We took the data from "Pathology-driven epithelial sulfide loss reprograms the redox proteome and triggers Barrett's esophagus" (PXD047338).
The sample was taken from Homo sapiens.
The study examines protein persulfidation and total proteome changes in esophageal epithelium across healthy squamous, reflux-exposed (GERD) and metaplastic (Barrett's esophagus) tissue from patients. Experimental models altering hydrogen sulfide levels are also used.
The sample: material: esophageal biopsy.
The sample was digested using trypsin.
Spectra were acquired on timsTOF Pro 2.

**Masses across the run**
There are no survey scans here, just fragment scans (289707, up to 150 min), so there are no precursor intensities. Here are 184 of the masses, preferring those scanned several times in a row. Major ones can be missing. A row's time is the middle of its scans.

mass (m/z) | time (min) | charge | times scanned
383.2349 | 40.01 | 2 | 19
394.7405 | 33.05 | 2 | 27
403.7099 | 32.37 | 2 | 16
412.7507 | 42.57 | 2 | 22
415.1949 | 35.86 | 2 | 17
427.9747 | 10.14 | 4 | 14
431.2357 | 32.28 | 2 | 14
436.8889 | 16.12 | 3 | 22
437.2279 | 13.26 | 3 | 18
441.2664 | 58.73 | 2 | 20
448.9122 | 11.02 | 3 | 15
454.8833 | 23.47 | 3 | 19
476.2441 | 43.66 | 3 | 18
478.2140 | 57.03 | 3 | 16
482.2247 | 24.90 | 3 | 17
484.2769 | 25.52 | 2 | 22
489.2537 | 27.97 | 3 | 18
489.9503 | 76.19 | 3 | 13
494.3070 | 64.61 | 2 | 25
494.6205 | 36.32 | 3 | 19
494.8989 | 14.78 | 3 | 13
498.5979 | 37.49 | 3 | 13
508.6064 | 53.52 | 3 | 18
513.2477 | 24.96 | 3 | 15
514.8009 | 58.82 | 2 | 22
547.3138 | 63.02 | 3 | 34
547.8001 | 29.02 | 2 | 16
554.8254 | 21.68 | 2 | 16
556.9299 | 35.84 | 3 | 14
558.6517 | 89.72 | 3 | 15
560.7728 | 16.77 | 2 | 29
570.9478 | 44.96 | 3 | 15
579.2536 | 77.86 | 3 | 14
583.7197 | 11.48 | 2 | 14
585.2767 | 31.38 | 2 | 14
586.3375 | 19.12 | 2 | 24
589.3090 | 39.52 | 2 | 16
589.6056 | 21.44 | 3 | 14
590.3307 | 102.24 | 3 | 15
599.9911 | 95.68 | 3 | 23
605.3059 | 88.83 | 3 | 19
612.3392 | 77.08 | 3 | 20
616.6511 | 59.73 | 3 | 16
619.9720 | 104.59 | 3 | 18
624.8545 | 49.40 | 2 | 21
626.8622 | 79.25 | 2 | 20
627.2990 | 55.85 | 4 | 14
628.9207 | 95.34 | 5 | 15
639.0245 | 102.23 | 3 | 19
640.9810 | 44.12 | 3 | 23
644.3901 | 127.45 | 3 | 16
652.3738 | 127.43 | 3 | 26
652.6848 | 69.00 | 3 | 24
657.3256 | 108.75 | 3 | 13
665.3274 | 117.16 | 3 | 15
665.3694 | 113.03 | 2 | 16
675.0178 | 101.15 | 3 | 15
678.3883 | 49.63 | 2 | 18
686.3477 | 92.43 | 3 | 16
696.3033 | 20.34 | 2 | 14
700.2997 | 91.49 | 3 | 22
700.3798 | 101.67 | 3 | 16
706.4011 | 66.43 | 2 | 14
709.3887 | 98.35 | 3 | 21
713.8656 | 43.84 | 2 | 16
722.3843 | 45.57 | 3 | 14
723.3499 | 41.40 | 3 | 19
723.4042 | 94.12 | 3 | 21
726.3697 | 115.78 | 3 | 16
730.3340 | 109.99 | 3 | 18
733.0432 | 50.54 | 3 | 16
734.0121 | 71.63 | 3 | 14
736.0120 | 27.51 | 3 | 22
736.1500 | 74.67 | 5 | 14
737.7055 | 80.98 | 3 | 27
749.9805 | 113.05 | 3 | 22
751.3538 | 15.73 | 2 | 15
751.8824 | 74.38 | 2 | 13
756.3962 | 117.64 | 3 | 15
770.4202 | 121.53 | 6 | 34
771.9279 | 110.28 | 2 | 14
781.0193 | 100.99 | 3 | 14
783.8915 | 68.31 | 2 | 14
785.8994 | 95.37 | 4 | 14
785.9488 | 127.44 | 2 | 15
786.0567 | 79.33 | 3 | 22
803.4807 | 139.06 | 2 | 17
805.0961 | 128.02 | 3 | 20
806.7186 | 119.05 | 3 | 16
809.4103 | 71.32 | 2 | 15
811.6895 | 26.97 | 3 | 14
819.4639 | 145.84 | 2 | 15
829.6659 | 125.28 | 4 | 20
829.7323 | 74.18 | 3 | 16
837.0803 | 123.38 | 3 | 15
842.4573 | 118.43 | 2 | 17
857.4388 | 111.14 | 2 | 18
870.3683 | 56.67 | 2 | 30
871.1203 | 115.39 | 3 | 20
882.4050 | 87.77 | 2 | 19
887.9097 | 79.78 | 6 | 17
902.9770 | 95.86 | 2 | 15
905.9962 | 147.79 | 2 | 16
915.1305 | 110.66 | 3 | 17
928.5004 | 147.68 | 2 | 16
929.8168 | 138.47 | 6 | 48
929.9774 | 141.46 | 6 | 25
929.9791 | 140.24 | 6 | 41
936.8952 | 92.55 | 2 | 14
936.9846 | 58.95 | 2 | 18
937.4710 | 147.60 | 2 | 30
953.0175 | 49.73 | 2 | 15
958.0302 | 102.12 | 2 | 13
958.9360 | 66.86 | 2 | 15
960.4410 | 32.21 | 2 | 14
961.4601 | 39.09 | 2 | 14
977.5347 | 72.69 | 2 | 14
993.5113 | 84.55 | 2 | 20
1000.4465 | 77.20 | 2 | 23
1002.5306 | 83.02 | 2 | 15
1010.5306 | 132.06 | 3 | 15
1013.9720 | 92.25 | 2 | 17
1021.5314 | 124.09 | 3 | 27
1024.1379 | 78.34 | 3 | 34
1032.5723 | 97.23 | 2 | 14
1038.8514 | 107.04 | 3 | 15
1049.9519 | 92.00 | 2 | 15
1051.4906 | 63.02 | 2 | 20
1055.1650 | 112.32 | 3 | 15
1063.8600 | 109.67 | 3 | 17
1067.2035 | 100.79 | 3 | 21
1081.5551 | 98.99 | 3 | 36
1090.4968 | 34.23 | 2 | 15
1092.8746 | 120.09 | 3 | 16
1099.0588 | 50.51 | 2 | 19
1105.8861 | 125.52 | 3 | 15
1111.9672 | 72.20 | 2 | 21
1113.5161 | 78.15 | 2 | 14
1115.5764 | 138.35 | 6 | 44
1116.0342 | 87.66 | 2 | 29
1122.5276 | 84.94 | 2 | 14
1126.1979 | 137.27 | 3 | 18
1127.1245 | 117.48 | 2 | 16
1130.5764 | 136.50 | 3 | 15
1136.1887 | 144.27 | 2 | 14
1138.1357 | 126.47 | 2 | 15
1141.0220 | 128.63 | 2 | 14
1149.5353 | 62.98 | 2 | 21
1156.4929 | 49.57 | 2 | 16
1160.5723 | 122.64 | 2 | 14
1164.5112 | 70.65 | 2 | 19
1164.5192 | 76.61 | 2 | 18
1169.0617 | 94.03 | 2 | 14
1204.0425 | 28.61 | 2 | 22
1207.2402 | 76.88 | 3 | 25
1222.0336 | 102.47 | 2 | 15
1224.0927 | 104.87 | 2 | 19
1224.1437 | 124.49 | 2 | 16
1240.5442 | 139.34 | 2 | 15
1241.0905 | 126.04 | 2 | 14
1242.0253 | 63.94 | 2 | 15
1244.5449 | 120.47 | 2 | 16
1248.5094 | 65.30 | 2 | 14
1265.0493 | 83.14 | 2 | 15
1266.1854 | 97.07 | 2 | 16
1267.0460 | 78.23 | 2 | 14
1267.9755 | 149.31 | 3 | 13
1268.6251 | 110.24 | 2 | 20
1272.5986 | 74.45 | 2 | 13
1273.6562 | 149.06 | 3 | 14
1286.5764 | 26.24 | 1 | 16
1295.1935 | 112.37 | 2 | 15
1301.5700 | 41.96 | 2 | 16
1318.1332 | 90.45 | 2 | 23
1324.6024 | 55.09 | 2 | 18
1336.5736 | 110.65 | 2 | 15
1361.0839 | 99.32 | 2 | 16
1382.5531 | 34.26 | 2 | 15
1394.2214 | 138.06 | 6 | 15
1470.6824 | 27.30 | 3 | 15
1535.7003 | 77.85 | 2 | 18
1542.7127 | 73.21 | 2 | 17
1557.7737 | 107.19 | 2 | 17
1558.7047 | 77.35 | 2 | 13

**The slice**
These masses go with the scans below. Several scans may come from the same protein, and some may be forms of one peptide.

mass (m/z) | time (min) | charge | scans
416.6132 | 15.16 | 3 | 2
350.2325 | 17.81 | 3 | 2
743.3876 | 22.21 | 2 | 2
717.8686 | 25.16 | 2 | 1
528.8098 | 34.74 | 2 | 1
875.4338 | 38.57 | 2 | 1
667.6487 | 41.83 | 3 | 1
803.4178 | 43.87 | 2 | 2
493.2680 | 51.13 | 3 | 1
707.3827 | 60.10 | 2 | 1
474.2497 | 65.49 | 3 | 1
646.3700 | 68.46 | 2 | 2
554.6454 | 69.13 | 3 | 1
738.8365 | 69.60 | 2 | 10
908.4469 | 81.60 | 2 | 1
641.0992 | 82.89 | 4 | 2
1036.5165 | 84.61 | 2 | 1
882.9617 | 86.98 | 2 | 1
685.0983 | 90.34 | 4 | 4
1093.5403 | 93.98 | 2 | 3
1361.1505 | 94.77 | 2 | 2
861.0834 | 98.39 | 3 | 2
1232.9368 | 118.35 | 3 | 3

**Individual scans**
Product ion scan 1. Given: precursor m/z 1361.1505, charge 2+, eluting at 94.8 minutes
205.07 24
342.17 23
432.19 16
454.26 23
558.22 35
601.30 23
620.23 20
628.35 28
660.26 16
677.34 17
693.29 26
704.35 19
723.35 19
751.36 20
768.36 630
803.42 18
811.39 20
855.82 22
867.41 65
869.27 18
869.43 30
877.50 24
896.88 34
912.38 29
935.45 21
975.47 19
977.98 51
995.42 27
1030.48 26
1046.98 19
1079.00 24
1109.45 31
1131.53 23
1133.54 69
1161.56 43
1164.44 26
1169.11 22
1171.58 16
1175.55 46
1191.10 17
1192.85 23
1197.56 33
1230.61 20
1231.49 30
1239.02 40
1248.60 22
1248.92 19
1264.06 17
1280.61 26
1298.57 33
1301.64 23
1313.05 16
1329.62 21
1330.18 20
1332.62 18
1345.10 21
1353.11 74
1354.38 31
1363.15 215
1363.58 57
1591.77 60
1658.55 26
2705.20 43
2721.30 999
Ion assignments:
558.22	y5
768.36	y7
867.41	y8
1030.48	y9
1131.53	y10
1230.61	y11
1301.64	y12
704.35	y7-CH4SO
803.42	y8-CH4SO
2721.30	parent
Top candidate: AEVSIQNNKDGTYAVTYVPLTAGM[Oxidation]Y (90%)
Source protein: Filamin-B (FLNB, O75369)

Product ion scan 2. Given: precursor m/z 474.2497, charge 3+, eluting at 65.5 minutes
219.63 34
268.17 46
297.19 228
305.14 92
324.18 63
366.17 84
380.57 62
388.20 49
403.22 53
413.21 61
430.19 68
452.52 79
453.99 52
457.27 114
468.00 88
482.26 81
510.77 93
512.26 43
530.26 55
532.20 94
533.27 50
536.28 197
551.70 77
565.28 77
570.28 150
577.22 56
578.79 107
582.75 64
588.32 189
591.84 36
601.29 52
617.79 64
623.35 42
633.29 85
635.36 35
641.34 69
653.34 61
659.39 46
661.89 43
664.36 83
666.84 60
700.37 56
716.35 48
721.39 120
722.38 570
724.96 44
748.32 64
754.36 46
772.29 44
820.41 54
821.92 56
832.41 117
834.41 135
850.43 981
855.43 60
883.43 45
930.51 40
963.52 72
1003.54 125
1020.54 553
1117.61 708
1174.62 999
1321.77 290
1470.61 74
Ion assignments:
536.28	y4
664.36	y5
721.39	y6
850.43	y7
963.52	y8
482.26	y8 2+
1020.54	y9
510.77	y9 2+
1117.61	y10
1174.62	y11
700.37	b7
324.18	y5-NH3 2+
832.41	y7-H2O
1003.54	y9-NH3
268.17	int PGI
430.19	int EGKD
Top candidate: VFGPGIEGKDVFR (90%)
Source protein: Filamin-B (FLNB, O75369)

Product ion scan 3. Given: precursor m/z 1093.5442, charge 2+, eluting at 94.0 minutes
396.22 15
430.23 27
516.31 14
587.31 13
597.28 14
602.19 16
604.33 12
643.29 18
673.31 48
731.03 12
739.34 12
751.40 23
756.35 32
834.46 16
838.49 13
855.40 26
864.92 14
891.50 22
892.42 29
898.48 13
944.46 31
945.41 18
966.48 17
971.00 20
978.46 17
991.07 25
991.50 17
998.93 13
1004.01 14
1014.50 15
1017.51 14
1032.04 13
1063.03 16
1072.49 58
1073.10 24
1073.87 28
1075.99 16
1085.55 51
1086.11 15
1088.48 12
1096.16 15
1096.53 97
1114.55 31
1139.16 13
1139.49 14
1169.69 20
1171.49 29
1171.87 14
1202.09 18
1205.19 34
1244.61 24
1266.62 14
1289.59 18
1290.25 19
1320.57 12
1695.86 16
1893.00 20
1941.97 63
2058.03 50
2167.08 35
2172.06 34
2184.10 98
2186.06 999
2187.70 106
Ion assignments:
604.33	y5
751.40	y6
898.48	y7
1114.55	y9
864.92	y16 2+
1014.50	y19 2+
673.31	b8
944.46	b11
1695.86	b17
587.31	y5-NH3
1096.53	y9-H2O
756.35	b9-H2O
2186.06	parent
Top candidate: GTGLEGGTTGIQSEFFINTTR (90%)
Source protein: Filamin-B (FLNB, O75369)

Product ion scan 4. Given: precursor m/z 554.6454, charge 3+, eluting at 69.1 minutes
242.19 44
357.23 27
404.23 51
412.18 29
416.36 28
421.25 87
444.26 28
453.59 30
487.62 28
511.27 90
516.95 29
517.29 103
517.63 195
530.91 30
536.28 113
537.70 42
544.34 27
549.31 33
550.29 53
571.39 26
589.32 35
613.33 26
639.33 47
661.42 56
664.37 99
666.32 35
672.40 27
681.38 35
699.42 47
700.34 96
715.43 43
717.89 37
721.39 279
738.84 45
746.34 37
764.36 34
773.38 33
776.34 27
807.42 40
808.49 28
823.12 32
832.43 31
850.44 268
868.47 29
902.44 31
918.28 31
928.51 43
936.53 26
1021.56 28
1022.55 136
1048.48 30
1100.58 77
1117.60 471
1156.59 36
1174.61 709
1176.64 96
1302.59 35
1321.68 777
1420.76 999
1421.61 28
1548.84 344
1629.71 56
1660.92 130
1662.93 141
Compared with scan 2, the neutral mass is about 241.19 Da heavier. Recurring here: scan 2's y4, y5, y6, y7, y10 and y11.
Ion assignments:
421.25	y3
536.28	y4
664.37	y5
721.39	y6
850.44	y7
1117.60	y10
1174.61	y11
1321.68	y12
1420.76	y13
1548.84	y14
242.19	b2
699.42	b7
404.23	y3-NH3
832.43	y7-H2O
1100.58	y10-NH3
550.29	y10-H2O 2+
Top candidate: IKVFGPGIEGKDVFR (99%)
Source protein: Filamin-B (FLNB, O75369)

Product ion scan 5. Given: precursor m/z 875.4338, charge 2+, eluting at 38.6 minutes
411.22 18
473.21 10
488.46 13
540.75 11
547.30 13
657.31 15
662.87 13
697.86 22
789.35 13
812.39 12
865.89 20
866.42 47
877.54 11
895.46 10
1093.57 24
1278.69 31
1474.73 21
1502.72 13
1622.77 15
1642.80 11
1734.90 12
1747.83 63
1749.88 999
Ion assignments:
411.22	y3
895.46	y7
1093.57	y9
1278.69	y11
657.31	b7
1502.72	b14
866.42	parent-H2O 2+
Top candidate: AGVEN[Deamidated]GKPTHFTVYTK (75%); or another sequence or form (25%)
Source protein: Filamin-B (FLNB, O75369), if the peptide is right

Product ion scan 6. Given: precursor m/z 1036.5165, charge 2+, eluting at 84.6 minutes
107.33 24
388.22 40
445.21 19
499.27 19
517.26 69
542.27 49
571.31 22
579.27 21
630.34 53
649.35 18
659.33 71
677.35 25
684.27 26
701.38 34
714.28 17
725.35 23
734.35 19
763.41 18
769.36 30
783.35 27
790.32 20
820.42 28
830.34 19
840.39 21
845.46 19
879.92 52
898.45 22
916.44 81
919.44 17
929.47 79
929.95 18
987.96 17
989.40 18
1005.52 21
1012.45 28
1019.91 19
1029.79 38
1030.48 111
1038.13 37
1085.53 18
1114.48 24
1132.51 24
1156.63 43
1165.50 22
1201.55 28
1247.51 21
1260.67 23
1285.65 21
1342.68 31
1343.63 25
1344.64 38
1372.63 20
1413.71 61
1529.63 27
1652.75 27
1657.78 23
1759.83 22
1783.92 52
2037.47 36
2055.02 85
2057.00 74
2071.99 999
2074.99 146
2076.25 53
Ion assignments:
388.22	y4
517.26	y5
630.34	y6
701.38	y7
1156.63	y12
1285.65	y13
1342.68	y14
1413.71	y15
1657.78	y17
879.92	y18 2+
929.47	y19 2+
659.33	b6
916.44	b9
1030.48	b11
1012.45	b11-H2O
Top candidate: TIVTEDAGEGGLDLAIEGPSK (99%)
Source protein: Filamin-B (FLNB, O75369)

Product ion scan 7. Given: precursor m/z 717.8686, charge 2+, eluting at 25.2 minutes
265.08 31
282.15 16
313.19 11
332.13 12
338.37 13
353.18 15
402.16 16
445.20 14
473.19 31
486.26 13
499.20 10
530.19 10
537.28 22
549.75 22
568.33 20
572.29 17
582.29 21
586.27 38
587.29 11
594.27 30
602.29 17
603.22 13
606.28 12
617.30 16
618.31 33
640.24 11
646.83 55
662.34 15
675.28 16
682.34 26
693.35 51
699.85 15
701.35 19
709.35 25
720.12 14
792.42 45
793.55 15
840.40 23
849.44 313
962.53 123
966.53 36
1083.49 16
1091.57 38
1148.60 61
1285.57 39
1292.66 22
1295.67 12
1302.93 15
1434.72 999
Ion assignments:
693.35	y6
792.42	y7
849.44	y8
962.53	y9
1091.57	y10
1148.60	y11
618.31	y12 2+
1292.66	y13
646.83	y13 2+
682.34	y14 2+
473.19	b6
586.27	b7
537.28	y10-H2O 2+
445.20	a6
709.35	parent-NH3 2+
1434.72	parent
Top candidate: AAGSGELGVTM[Oxidation]KGP[Oxidation]K (65%); or another sequence or form (35%)
Source protein: Filamin-B (FLNB, O75369), if the peptide is right

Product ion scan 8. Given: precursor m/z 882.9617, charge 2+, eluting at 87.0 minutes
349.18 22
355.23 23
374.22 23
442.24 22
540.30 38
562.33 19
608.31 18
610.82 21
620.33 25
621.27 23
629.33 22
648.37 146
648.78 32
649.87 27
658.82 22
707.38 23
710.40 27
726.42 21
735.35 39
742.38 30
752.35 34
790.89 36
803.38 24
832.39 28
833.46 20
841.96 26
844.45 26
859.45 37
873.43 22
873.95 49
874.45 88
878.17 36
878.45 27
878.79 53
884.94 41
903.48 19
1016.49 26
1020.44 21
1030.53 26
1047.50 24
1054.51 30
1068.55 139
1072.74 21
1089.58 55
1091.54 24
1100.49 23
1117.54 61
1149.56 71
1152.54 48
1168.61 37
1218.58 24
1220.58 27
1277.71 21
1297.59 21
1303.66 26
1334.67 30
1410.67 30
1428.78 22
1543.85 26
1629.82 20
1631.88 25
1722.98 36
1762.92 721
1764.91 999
Ion assignments:
349.18	y3
648.37	y6
1054.51	y10
1297.59	y12
1410.67	y13
790.89	y15 2+
355.23	b4
1117.54	b11
1303.66	b13
873.95	parent-H2O 2+
874.45	parent-NH3 2+
1764.91	parent
Top candidate: AIVAIENPADVSVISSR with an aluminium ion in place of three protons (+23.958 Da) (unlocalised) (40%); or another sequence or form (60%)
Source protein: Small ribosomal subunit protein uS2 (RPSA, P08865) (or a close relative), if the peptide is right

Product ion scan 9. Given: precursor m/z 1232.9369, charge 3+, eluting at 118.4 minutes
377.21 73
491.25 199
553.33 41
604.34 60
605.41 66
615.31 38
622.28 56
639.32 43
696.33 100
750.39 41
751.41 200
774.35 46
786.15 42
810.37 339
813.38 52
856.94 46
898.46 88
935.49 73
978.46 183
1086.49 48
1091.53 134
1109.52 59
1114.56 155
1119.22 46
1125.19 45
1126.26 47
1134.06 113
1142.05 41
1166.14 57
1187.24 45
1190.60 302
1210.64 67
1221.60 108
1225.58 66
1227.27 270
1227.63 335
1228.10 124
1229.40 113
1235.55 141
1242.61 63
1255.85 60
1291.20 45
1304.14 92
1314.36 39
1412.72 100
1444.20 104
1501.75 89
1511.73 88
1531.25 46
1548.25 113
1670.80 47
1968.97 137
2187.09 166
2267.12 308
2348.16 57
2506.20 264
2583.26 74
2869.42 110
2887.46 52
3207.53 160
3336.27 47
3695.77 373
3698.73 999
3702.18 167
Compared with scan 3, the neutral mass is about 1510.72 Da heavier. Shared peaks include that scan's y5, y6 and y9.
Ion assignments:
377.21	y3
491.25	y4
604.34	y5
751.41	y6
898.46	y7
1114.56	y9
1242.61	y10
1412.72	y12
2887.46	y28
1444.20	y28 2+
696.33	b8
810.37	b9
978.46	b11
1091.53	b12
1190.60	b13
1511.73	b16
1968.97	b21
2583.26	b28
1225.58	y10-NH3
2869.42	y28-H2O
622.28	b7-NH3
2267.12	b25-H2O
1227.27	parent-NH3 3+
Top candidate: VGEPGQAGNPALVSAYGTGLEGGTTGIQSEFFINTTR (90%)
Source protein: Filamin-B (FLNB, O75369)

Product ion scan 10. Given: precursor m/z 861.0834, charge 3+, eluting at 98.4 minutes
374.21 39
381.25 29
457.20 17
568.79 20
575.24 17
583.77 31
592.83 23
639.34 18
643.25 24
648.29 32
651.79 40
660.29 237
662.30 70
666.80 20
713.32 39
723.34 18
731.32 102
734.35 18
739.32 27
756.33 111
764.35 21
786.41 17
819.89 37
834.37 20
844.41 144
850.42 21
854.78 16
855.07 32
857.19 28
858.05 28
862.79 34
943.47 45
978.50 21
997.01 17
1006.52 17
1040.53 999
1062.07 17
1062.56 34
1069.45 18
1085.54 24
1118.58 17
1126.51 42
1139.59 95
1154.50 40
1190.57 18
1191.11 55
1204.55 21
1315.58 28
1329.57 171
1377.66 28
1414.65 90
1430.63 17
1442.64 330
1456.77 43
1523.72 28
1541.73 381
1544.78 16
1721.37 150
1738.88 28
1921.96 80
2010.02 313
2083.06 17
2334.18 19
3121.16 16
Ion assignments:
660.29	y6
731.32	y7
844.41	y8
943.47	y9
1040.53	y10
1139.59	y11
643.25	b5
756.33	b6
1069.45	b9
583.77	b10 2+
1329.57	b11
1442.64	b12
1541.73	b13
819.89	b14 2+
1921.96	b17
713.32	y7-H2O
739.32	b6-NH3
575.24	b10-NH3 2+
1523.72	b13-H2O
1414.65	a12
855.07	parent-H2O 3+
381.25	int PVIA
Top candidate: FNDEHIPESPYLVPVIAPSDDAR (99%)
Source protein: Filamin-B (FLNB, O75369)

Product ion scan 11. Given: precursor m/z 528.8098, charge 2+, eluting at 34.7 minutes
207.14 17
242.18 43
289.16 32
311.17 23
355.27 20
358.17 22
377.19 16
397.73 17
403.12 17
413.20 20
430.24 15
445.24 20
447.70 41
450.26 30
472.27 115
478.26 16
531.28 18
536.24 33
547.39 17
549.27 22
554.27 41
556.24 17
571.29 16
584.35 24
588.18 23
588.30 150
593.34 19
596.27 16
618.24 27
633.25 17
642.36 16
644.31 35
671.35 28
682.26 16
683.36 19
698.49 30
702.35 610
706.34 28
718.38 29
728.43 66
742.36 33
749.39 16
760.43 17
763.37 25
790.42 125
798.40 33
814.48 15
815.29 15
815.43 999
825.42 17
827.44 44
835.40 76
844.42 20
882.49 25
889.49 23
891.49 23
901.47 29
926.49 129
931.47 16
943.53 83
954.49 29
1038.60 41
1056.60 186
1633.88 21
Ion assignments:
289.16	y2
531.28	y4
588.30	y5
702.35	y6
815.43	y7
943.53	y8
472.27	y8 2+
355.27	b3
882.49	b8
798.40	y7-NH3
926.49	y8-NH3
1056.60	parent
Top candidate: IKLNGLENR (99%)
Source protein: Filamin-B (FLNB, O75369)

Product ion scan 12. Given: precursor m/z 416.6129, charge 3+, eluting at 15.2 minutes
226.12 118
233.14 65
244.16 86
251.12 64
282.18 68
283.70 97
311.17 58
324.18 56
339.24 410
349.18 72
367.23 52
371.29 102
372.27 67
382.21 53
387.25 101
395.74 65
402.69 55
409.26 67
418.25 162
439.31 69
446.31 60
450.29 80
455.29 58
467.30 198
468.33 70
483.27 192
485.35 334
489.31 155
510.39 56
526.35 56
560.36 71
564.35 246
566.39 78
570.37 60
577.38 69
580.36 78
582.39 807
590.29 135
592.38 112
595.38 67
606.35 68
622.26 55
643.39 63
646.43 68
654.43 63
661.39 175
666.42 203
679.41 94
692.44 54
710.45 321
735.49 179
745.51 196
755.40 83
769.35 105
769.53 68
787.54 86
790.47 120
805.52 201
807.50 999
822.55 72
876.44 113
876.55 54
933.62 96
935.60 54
Ion assignments:
244.16	y2
372.27	y3
485.35	y4
582.39	y5
710.45	y7
807.50	y8
935.60	y9
595.38	b6
666.42	b7
876.55	b9
790.47	y8-NH3
395.74	y8-NH3 2+
577.38	b6-H2O
282.18	int APL
564.35	int PGAPLK
Top candidate: AKLKPGAPLKPK (99%)
Source protein: Filamin-B (FLNB, O75369)

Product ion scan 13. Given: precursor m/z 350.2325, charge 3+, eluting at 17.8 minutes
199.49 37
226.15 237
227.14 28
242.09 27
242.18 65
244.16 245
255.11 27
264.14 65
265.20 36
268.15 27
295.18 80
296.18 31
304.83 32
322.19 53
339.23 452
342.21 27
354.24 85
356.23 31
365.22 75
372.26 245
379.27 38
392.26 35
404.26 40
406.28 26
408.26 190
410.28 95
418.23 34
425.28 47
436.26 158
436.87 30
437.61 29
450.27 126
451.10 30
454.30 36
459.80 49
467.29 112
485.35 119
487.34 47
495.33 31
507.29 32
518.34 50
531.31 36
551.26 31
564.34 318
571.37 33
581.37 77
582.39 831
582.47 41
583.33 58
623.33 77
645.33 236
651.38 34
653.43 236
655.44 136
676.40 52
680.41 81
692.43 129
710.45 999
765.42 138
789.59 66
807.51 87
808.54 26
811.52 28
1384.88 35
Against scan 12, the neutral mass is about 199.14 Da lighter. Shared peaks include that scan's y2, y3, y4, y5, y7 and y8. Moved by the same mass: that scan's b7 to 467.29 (b5 here).
Ion assignments:
244.16	y2
372.26	y3
485.35	y4
582.39	y5
653.43	y6
710.45	y7
807.51	y8
404.26	y8 2+
242.18	b2
339.23	b3
467.29	b5
564.34	b6
227.14	y2-NH3
459.80	y9-NH3 2+
450.27	b5-NH3
410.28	int APLK
436.26	int PGAPL
Top candidate: LKPGAPLKPK (99%)
Source protein: Filamin-B (FLNB, O75369)

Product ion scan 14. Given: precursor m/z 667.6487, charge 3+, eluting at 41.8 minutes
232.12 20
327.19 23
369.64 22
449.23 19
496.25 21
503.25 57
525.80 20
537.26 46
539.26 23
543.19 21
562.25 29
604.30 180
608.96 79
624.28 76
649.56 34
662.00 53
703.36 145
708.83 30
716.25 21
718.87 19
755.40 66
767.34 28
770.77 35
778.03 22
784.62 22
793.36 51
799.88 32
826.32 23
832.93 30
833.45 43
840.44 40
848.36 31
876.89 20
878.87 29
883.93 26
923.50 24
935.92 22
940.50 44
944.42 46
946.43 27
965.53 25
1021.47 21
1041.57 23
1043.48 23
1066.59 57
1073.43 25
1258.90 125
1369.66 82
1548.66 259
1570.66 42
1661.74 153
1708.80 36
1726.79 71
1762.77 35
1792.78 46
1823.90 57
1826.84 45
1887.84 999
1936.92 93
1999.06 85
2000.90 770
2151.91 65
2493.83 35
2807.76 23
Ion assignments:
503.25	y5
604.30	y6
703.36	y7
840.44	y8
1548.66	y15
1661.74	y16
1887.84	y18
944.42	y18 2+
793.36	b15 2+
1826.84	b18
1726.79	y17-CH4SO
935.92	y18-NH3 2+
1073.43	b10-NH3
876.89	b17-NH3 2+
Top candidate: IPEINSSDM[Oxidation]SAHVTSPSGR (99%)
Source protein: Filamin-B (FLNB, O75369)

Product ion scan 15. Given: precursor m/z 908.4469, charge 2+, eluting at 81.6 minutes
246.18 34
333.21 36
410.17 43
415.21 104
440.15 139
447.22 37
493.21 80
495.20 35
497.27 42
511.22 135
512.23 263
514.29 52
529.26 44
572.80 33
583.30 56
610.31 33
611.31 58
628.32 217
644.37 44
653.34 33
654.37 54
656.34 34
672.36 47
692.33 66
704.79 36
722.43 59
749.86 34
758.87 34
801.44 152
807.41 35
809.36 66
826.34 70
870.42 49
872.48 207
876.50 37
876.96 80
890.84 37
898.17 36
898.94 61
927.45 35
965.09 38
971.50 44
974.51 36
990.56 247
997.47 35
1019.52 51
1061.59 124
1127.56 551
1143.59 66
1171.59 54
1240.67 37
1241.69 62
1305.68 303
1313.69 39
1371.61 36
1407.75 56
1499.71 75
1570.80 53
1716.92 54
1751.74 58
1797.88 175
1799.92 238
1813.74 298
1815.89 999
Ion assignments:
246.18	y2
333.21	y3
990.56	y9
1061.59	y10
1305.68	y12
653.34	y12 2+
410.17	b3
511.22	b4
826.34	b7
1241.69	y12-CH4SO
447.22	b4-CH4SO
493.21	b4-H2O
1815.89	parent
Top candidate: VM[Oxidation]YTPM[Oxidation]APGNYLISVK (90%)
Source protein: Filamin-B (FLNB, O75369)

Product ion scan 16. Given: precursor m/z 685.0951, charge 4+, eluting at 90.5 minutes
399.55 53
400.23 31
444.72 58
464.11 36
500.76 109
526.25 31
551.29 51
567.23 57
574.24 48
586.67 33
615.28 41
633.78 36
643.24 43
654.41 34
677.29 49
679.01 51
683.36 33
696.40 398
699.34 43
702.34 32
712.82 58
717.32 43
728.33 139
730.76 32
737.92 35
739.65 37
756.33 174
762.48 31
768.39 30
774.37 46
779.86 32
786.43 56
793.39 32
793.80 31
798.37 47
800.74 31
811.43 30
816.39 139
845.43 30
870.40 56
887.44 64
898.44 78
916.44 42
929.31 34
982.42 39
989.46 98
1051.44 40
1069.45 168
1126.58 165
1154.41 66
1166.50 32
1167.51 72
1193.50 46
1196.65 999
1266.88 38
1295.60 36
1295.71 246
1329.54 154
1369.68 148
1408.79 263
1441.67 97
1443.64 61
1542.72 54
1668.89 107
Against scan 10, the neutral mass is about 156.12 Da heavier. The peaks in common include that scan's b5, b6, b9 and b11. Moved by the same mass: scan 10's y7 to 887.44 (y8 here), y10 to 1196.65 (y11 here), y11 to 1295.71 (y12 here).
Ion assignments:
816.39	y7
887.44	y8
500.76	y9 2+
1196.65	y11
399.55	y11 3+
1295.71	y12
1408.79	y13
786.43	y14 2+
1668.89	y15
643.24	b5
756.33	b6
982.42	b8
1069.45	b9
1166.50	b10
1329.54	b11
615.28	y5-NH3
798.37	y7-H2O
870.40	y8-NH3
696.40	y13-NH3 2+
1051.44	b9-H2O
712.82	b12-H2O 2+
Top candidate: FNDEHIPESPYLVPVIAPSDDARR (90%)
Source protein: Filamin-B (FLNB, O75369)

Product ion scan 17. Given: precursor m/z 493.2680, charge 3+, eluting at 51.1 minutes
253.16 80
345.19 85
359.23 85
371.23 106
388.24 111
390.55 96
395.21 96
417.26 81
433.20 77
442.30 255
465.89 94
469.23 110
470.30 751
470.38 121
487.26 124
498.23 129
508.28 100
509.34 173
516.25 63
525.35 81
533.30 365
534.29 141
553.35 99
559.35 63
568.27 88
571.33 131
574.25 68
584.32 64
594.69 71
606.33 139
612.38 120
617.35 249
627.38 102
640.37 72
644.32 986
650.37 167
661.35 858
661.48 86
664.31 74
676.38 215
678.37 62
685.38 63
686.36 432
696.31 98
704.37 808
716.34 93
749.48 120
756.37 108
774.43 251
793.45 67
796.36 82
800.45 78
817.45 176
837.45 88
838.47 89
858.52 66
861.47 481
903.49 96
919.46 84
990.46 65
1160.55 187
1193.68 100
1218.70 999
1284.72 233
Ion assignments:
533.30	y5
661.35	y6
774.43	y7
861.47	y8
371.23	b3
470.30	b4
617.35	b5
704.37	b6
817.45	b7
644.32	y6-NH3
253.16	b2-NH3
640.37	b6-CH4SO
686.36	b6-H2O
800.45	b7-NH3
676.38	a6
487.26	parent-H2O 3+
Top candidate: RLTVM[Oxidation]SLQESGLK (99%)
Source protein: Filamin-B (FLNB, O75369)

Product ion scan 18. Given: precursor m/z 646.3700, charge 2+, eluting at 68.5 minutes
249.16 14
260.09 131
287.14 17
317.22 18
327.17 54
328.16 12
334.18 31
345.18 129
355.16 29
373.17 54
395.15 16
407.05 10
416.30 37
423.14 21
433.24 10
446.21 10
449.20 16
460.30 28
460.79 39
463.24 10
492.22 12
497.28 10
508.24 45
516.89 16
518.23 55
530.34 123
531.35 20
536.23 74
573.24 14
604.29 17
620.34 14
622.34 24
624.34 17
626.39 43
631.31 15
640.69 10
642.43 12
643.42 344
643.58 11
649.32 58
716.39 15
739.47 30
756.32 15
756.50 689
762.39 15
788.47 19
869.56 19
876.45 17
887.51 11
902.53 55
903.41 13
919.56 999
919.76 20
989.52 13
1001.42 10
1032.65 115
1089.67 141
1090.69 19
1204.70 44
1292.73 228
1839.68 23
Ion assignments:
416.30	y3
530.34	y4
643.42	y5
756.50	y6
919.56	y7
460.30	y7 2+
1032.65	y8
1089.67	y9
1204.70	y10
260.09	b3
373.17	b4
536.23	b5
649.32	b6
762.39	b7
876.45	b8
989.52	b9
626.39	y5-NH3
739.47	y6-NH3
902.53	y7-NH3
355.16	b4-H2O
518.23	b5-H2O
631.31	b6-H2O
345.18	a4
508.24	a5
334.18	int GIY
Top candidate: SDGIYIINLKR (99%)
Source protein: Small ribosomal subunit protein uS2 (RPSA, P08865) (or a close relative)

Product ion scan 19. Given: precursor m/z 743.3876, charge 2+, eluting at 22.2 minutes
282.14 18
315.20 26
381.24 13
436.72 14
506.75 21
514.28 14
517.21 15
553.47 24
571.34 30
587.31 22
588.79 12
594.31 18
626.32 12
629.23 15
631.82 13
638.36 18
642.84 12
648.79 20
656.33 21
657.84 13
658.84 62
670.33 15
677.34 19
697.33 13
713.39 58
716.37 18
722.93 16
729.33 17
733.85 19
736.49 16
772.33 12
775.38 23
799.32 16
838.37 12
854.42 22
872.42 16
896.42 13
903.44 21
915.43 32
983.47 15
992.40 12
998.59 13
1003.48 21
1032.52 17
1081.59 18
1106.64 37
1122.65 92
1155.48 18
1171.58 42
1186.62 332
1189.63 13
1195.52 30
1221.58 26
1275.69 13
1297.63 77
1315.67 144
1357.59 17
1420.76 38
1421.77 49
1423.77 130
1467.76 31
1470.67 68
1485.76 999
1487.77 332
Ion assignments:
315.20	y3
1186.62	y11
1315.67	y12
915.43	b9
1171.58	b11
670.33	b13 2+
1297.63	y12-H2O
282.14	b3-H2O
799.32	b8-NH3
626.32	b12-NH3 2+
1485.76	parent
517.21	int PTGNM[Oxidation]
Top candidate: GIEPTGNM[Oxidation]VKQPAK (90%)
Source protein: Filamin-B (FLNB, O75369)

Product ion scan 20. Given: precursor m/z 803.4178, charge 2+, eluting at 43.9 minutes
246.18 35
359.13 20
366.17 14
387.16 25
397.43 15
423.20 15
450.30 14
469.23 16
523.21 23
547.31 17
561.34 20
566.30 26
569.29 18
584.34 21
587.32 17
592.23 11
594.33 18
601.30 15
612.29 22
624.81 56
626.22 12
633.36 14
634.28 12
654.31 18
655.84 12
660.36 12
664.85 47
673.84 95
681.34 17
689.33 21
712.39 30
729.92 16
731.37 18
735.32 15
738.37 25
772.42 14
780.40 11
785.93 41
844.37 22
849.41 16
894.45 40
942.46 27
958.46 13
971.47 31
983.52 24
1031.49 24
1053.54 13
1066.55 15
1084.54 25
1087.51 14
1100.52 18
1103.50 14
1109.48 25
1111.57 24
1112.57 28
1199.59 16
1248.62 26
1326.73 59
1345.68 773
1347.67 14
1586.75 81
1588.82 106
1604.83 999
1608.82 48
Ion assignments:
246.18	y2
712.39	y6
1111.57	y10
1248.62	y11
624.81	y11 2+
1345.68	y12
738.37	b6
894.45	b8
1031.49	b9
1112.57	y10 13C
Top candidate: FIPHENGVHTIDVK (99%)
Source protein: Filamin-B (FLNB, O75369)

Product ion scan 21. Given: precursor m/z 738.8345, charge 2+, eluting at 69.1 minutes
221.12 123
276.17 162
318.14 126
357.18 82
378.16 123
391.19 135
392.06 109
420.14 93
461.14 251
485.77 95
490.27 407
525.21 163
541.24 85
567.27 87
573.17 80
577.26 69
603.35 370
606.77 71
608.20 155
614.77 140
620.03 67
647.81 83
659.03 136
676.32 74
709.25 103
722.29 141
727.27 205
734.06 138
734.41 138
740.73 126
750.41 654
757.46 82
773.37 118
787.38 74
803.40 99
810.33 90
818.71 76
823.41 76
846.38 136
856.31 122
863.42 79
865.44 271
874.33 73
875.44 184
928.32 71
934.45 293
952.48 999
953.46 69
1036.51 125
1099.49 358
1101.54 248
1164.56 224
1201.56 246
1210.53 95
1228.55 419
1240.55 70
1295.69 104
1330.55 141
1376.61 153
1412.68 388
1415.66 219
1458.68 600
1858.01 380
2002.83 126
Ion assignments:
276.17	y2
391.19	y3
490.27	y4
603.35	y5
750.41	y6
865.44	y7
952.48	y8
1099.49	y9
1228.55	y10
614.77	y10 2+
378.16	b3
525.21	b4
727.27	b6
874.33	b7
934.45	y8-H2O
541.24	y9-H2O 2+
1164.56	y10-CH4SO
1210.53	y10-H2O
709.25	b6-H2O
810.33	b7-CH4SO
856.31	b7-H2O
Top candidate: TFEM[Oxidation]SDFIVDTR (99%)
Source protein: Filamin-B (FLNB, O75369)

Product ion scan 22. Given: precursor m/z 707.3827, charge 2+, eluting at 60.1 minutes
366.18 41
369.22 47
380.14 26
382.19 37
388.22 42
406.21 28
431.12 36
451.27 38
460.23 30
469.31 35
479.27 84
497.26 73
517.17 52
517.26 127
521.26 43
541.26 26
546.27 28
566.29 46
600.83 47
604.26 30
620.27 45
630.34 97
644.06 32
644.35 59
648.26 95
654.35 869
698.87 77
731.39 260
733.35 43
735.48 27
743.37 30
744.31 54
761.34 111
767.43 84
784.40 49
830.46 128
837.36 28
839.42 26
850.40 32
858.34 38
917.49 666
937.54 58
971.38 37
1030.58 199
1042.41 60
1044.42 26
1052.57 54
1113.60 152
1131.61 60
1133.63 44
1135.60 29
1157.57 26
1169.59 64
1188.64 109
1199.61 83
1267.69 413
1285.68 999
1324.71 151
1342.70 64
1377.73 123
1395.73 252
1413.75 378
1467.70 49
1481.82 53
Ion assignments:
388.22	y4
517.26	y5
630.34	y6
731.39	y7
830.46	y8
917.49	y9
1030.58	y10
1131.61	y11
1188.64	y12
1285.68	y13
1342.70	y14
497.26	b6
784.40	b9
1113.60	y11-H2O
1267.69	y13-H2O
1324.71	y14-H2O
366.18	b5-H2O
566.29	b7-H2O
698.87	parent-NH3 2+
1413.75	parent
Top candidate: AGPGTLSVTIEGPSK (99%)
Source protein: Filamin-B (FLNB, O75369)
Looks chimeric with: SQM[Oxidation]DGLIPGVEPR [z=2] - b6 648.26, y6 654.35, b7 761.34, y7 767.43, y9 937.54, y10 1052.57

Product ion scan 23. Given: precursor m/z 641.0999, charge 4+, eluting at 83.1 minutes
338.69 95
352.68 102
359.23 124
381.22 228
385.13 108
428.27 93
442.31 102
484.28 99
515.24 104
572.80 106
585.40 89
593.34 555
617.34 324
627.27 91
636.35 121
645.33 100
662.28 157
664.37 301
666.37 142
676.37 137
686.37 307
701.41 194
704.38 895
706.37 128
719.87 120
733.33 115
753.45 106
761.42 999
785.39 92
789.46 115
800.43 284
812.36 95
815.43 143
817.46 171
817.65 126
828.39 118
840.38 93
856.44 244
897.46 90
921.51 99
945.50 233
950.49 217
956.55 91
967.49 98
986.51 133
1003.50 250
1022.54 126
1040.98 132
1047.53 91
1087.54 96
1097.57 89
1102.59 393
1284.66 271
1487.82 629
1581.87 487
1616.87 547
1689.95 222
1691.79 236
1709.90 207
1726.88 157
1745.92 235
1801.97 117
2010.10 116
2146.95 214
Compared with scan 17, the neutral mass is about 1083.59 Da heavier. The peaks in common include that scan's b5, b6 and b7. Moved by the same mass: scan 17's y5 to 1616.87 (y15 here).
Ion assignments:
359.23	y3
593.34	y5
664.37	y6
761.42	y7
381.22	y7 2+
1102.59	y10
1487.82	y14
1616.87	y15
617.34	b5
704.38	b6
817.46	b7
686.37	b6-H2O
753.45	b7-CH4SO
800.43	b7-NH3
676.37	a6
789.46	a7
Top candidate: RLTVM[Oxidation]SLQESGLKVNQPASFAIR (90%)
Source protein: Filamin-B (FLNB, O75369)

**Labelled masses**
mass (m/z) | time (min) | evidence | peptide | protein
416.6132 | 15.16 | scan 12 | AKLKPGAPLKPK | FLNB
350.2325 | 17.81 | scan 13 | LKPGAPLKPK | FLNB
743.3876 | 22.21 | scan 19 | GIEPTGNM[Oxidation]VKQPAK | FLNB
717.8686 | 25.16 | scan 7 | AAGSGELGVTM[Oxidation]KGP[Oxidation]K (uncertain) | FLNB, if the peptide is right
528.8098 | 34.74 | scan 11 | IKLNGLENR | FLNB
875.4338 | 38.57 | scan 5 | AGVEN[Deamidated]GKPTHFTVYTK (uncertain) | FLNB, if the peptide is right
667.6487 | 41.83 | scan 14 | IPEINSSDM[Oxidation]SAHVTSPSGR | FLNB
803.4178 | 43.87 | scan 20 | FIPHENGVHTIDVK | FLNB
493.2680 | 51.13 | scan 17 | RLTVM[Oxidation]SLQESGLK | FLNB
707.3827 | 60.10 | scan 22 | AGPGTLSVTIEGPSK | FLNB
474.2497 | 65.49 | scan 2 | VFGPGIEGKDVFR | FLNB
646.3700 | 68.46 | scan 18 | SDGIYIINLKR | RPSA (or a close relative)
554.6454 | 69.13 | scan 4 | IKVFGPGIEGKDVFR | FLNB
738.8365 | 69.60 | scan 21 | TFEM[Oxidation]SDFIVDTR | FLNB
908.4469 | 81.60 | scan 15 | VM[Oxidation]YTPM[Oxidation]APGNYLISVK | FLNB
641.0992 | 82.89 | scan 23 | RLTVM[Oxidation]SLQESGLKVNQPASFAIR | FLNB
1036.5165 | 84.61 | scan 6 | TIVTEDAGEGGLDLAIEGPSK | FLNB
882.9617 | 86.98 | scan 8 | AIVAIENPADVSVISSR and an aluminium ion in place of three protons (+23.958 Da), position not fixed by the fragments (only a guess) | RPSA (or a close relative), if the peptide is right
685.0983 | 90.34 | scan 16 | FNDEHIPESPYLVPVIAPSDDARR | FLNB
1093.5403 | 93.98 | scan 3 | GTGLEGGTTGIQSEFFINTTR | FLNB
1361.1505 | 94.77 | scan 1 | AEVSIQNNKDGTYAVTYVPLTAGM[Oxidation]Y | FLNB
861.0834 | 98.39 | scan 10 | FNDEHIPESPYLVPVIAPSDDAR | FLNB
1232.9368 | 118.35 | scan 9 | VGEPGQAGNPALVSAYGTGLEGGTTGIQSEFFINTTR | FLNB

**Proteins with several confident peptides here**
- Scans 1, 2, 3, 4, 6, 9, 10, 11, 12, 13, 14, 15, 16, 17, 19, 20, 21, 22 and 23: 19 peptides of Filamin-B (FLNB, O75369). These scans cover residues 240-251, 263-276, 947-955, 1178-1202, 1231-1245, 1843-1863, 2017-2028, 2121-2139, 2266-2311, 2347-2360, 2375-2426 and 2440-2455 of its 2602 residues. Scans 5 and 7 may belong here too.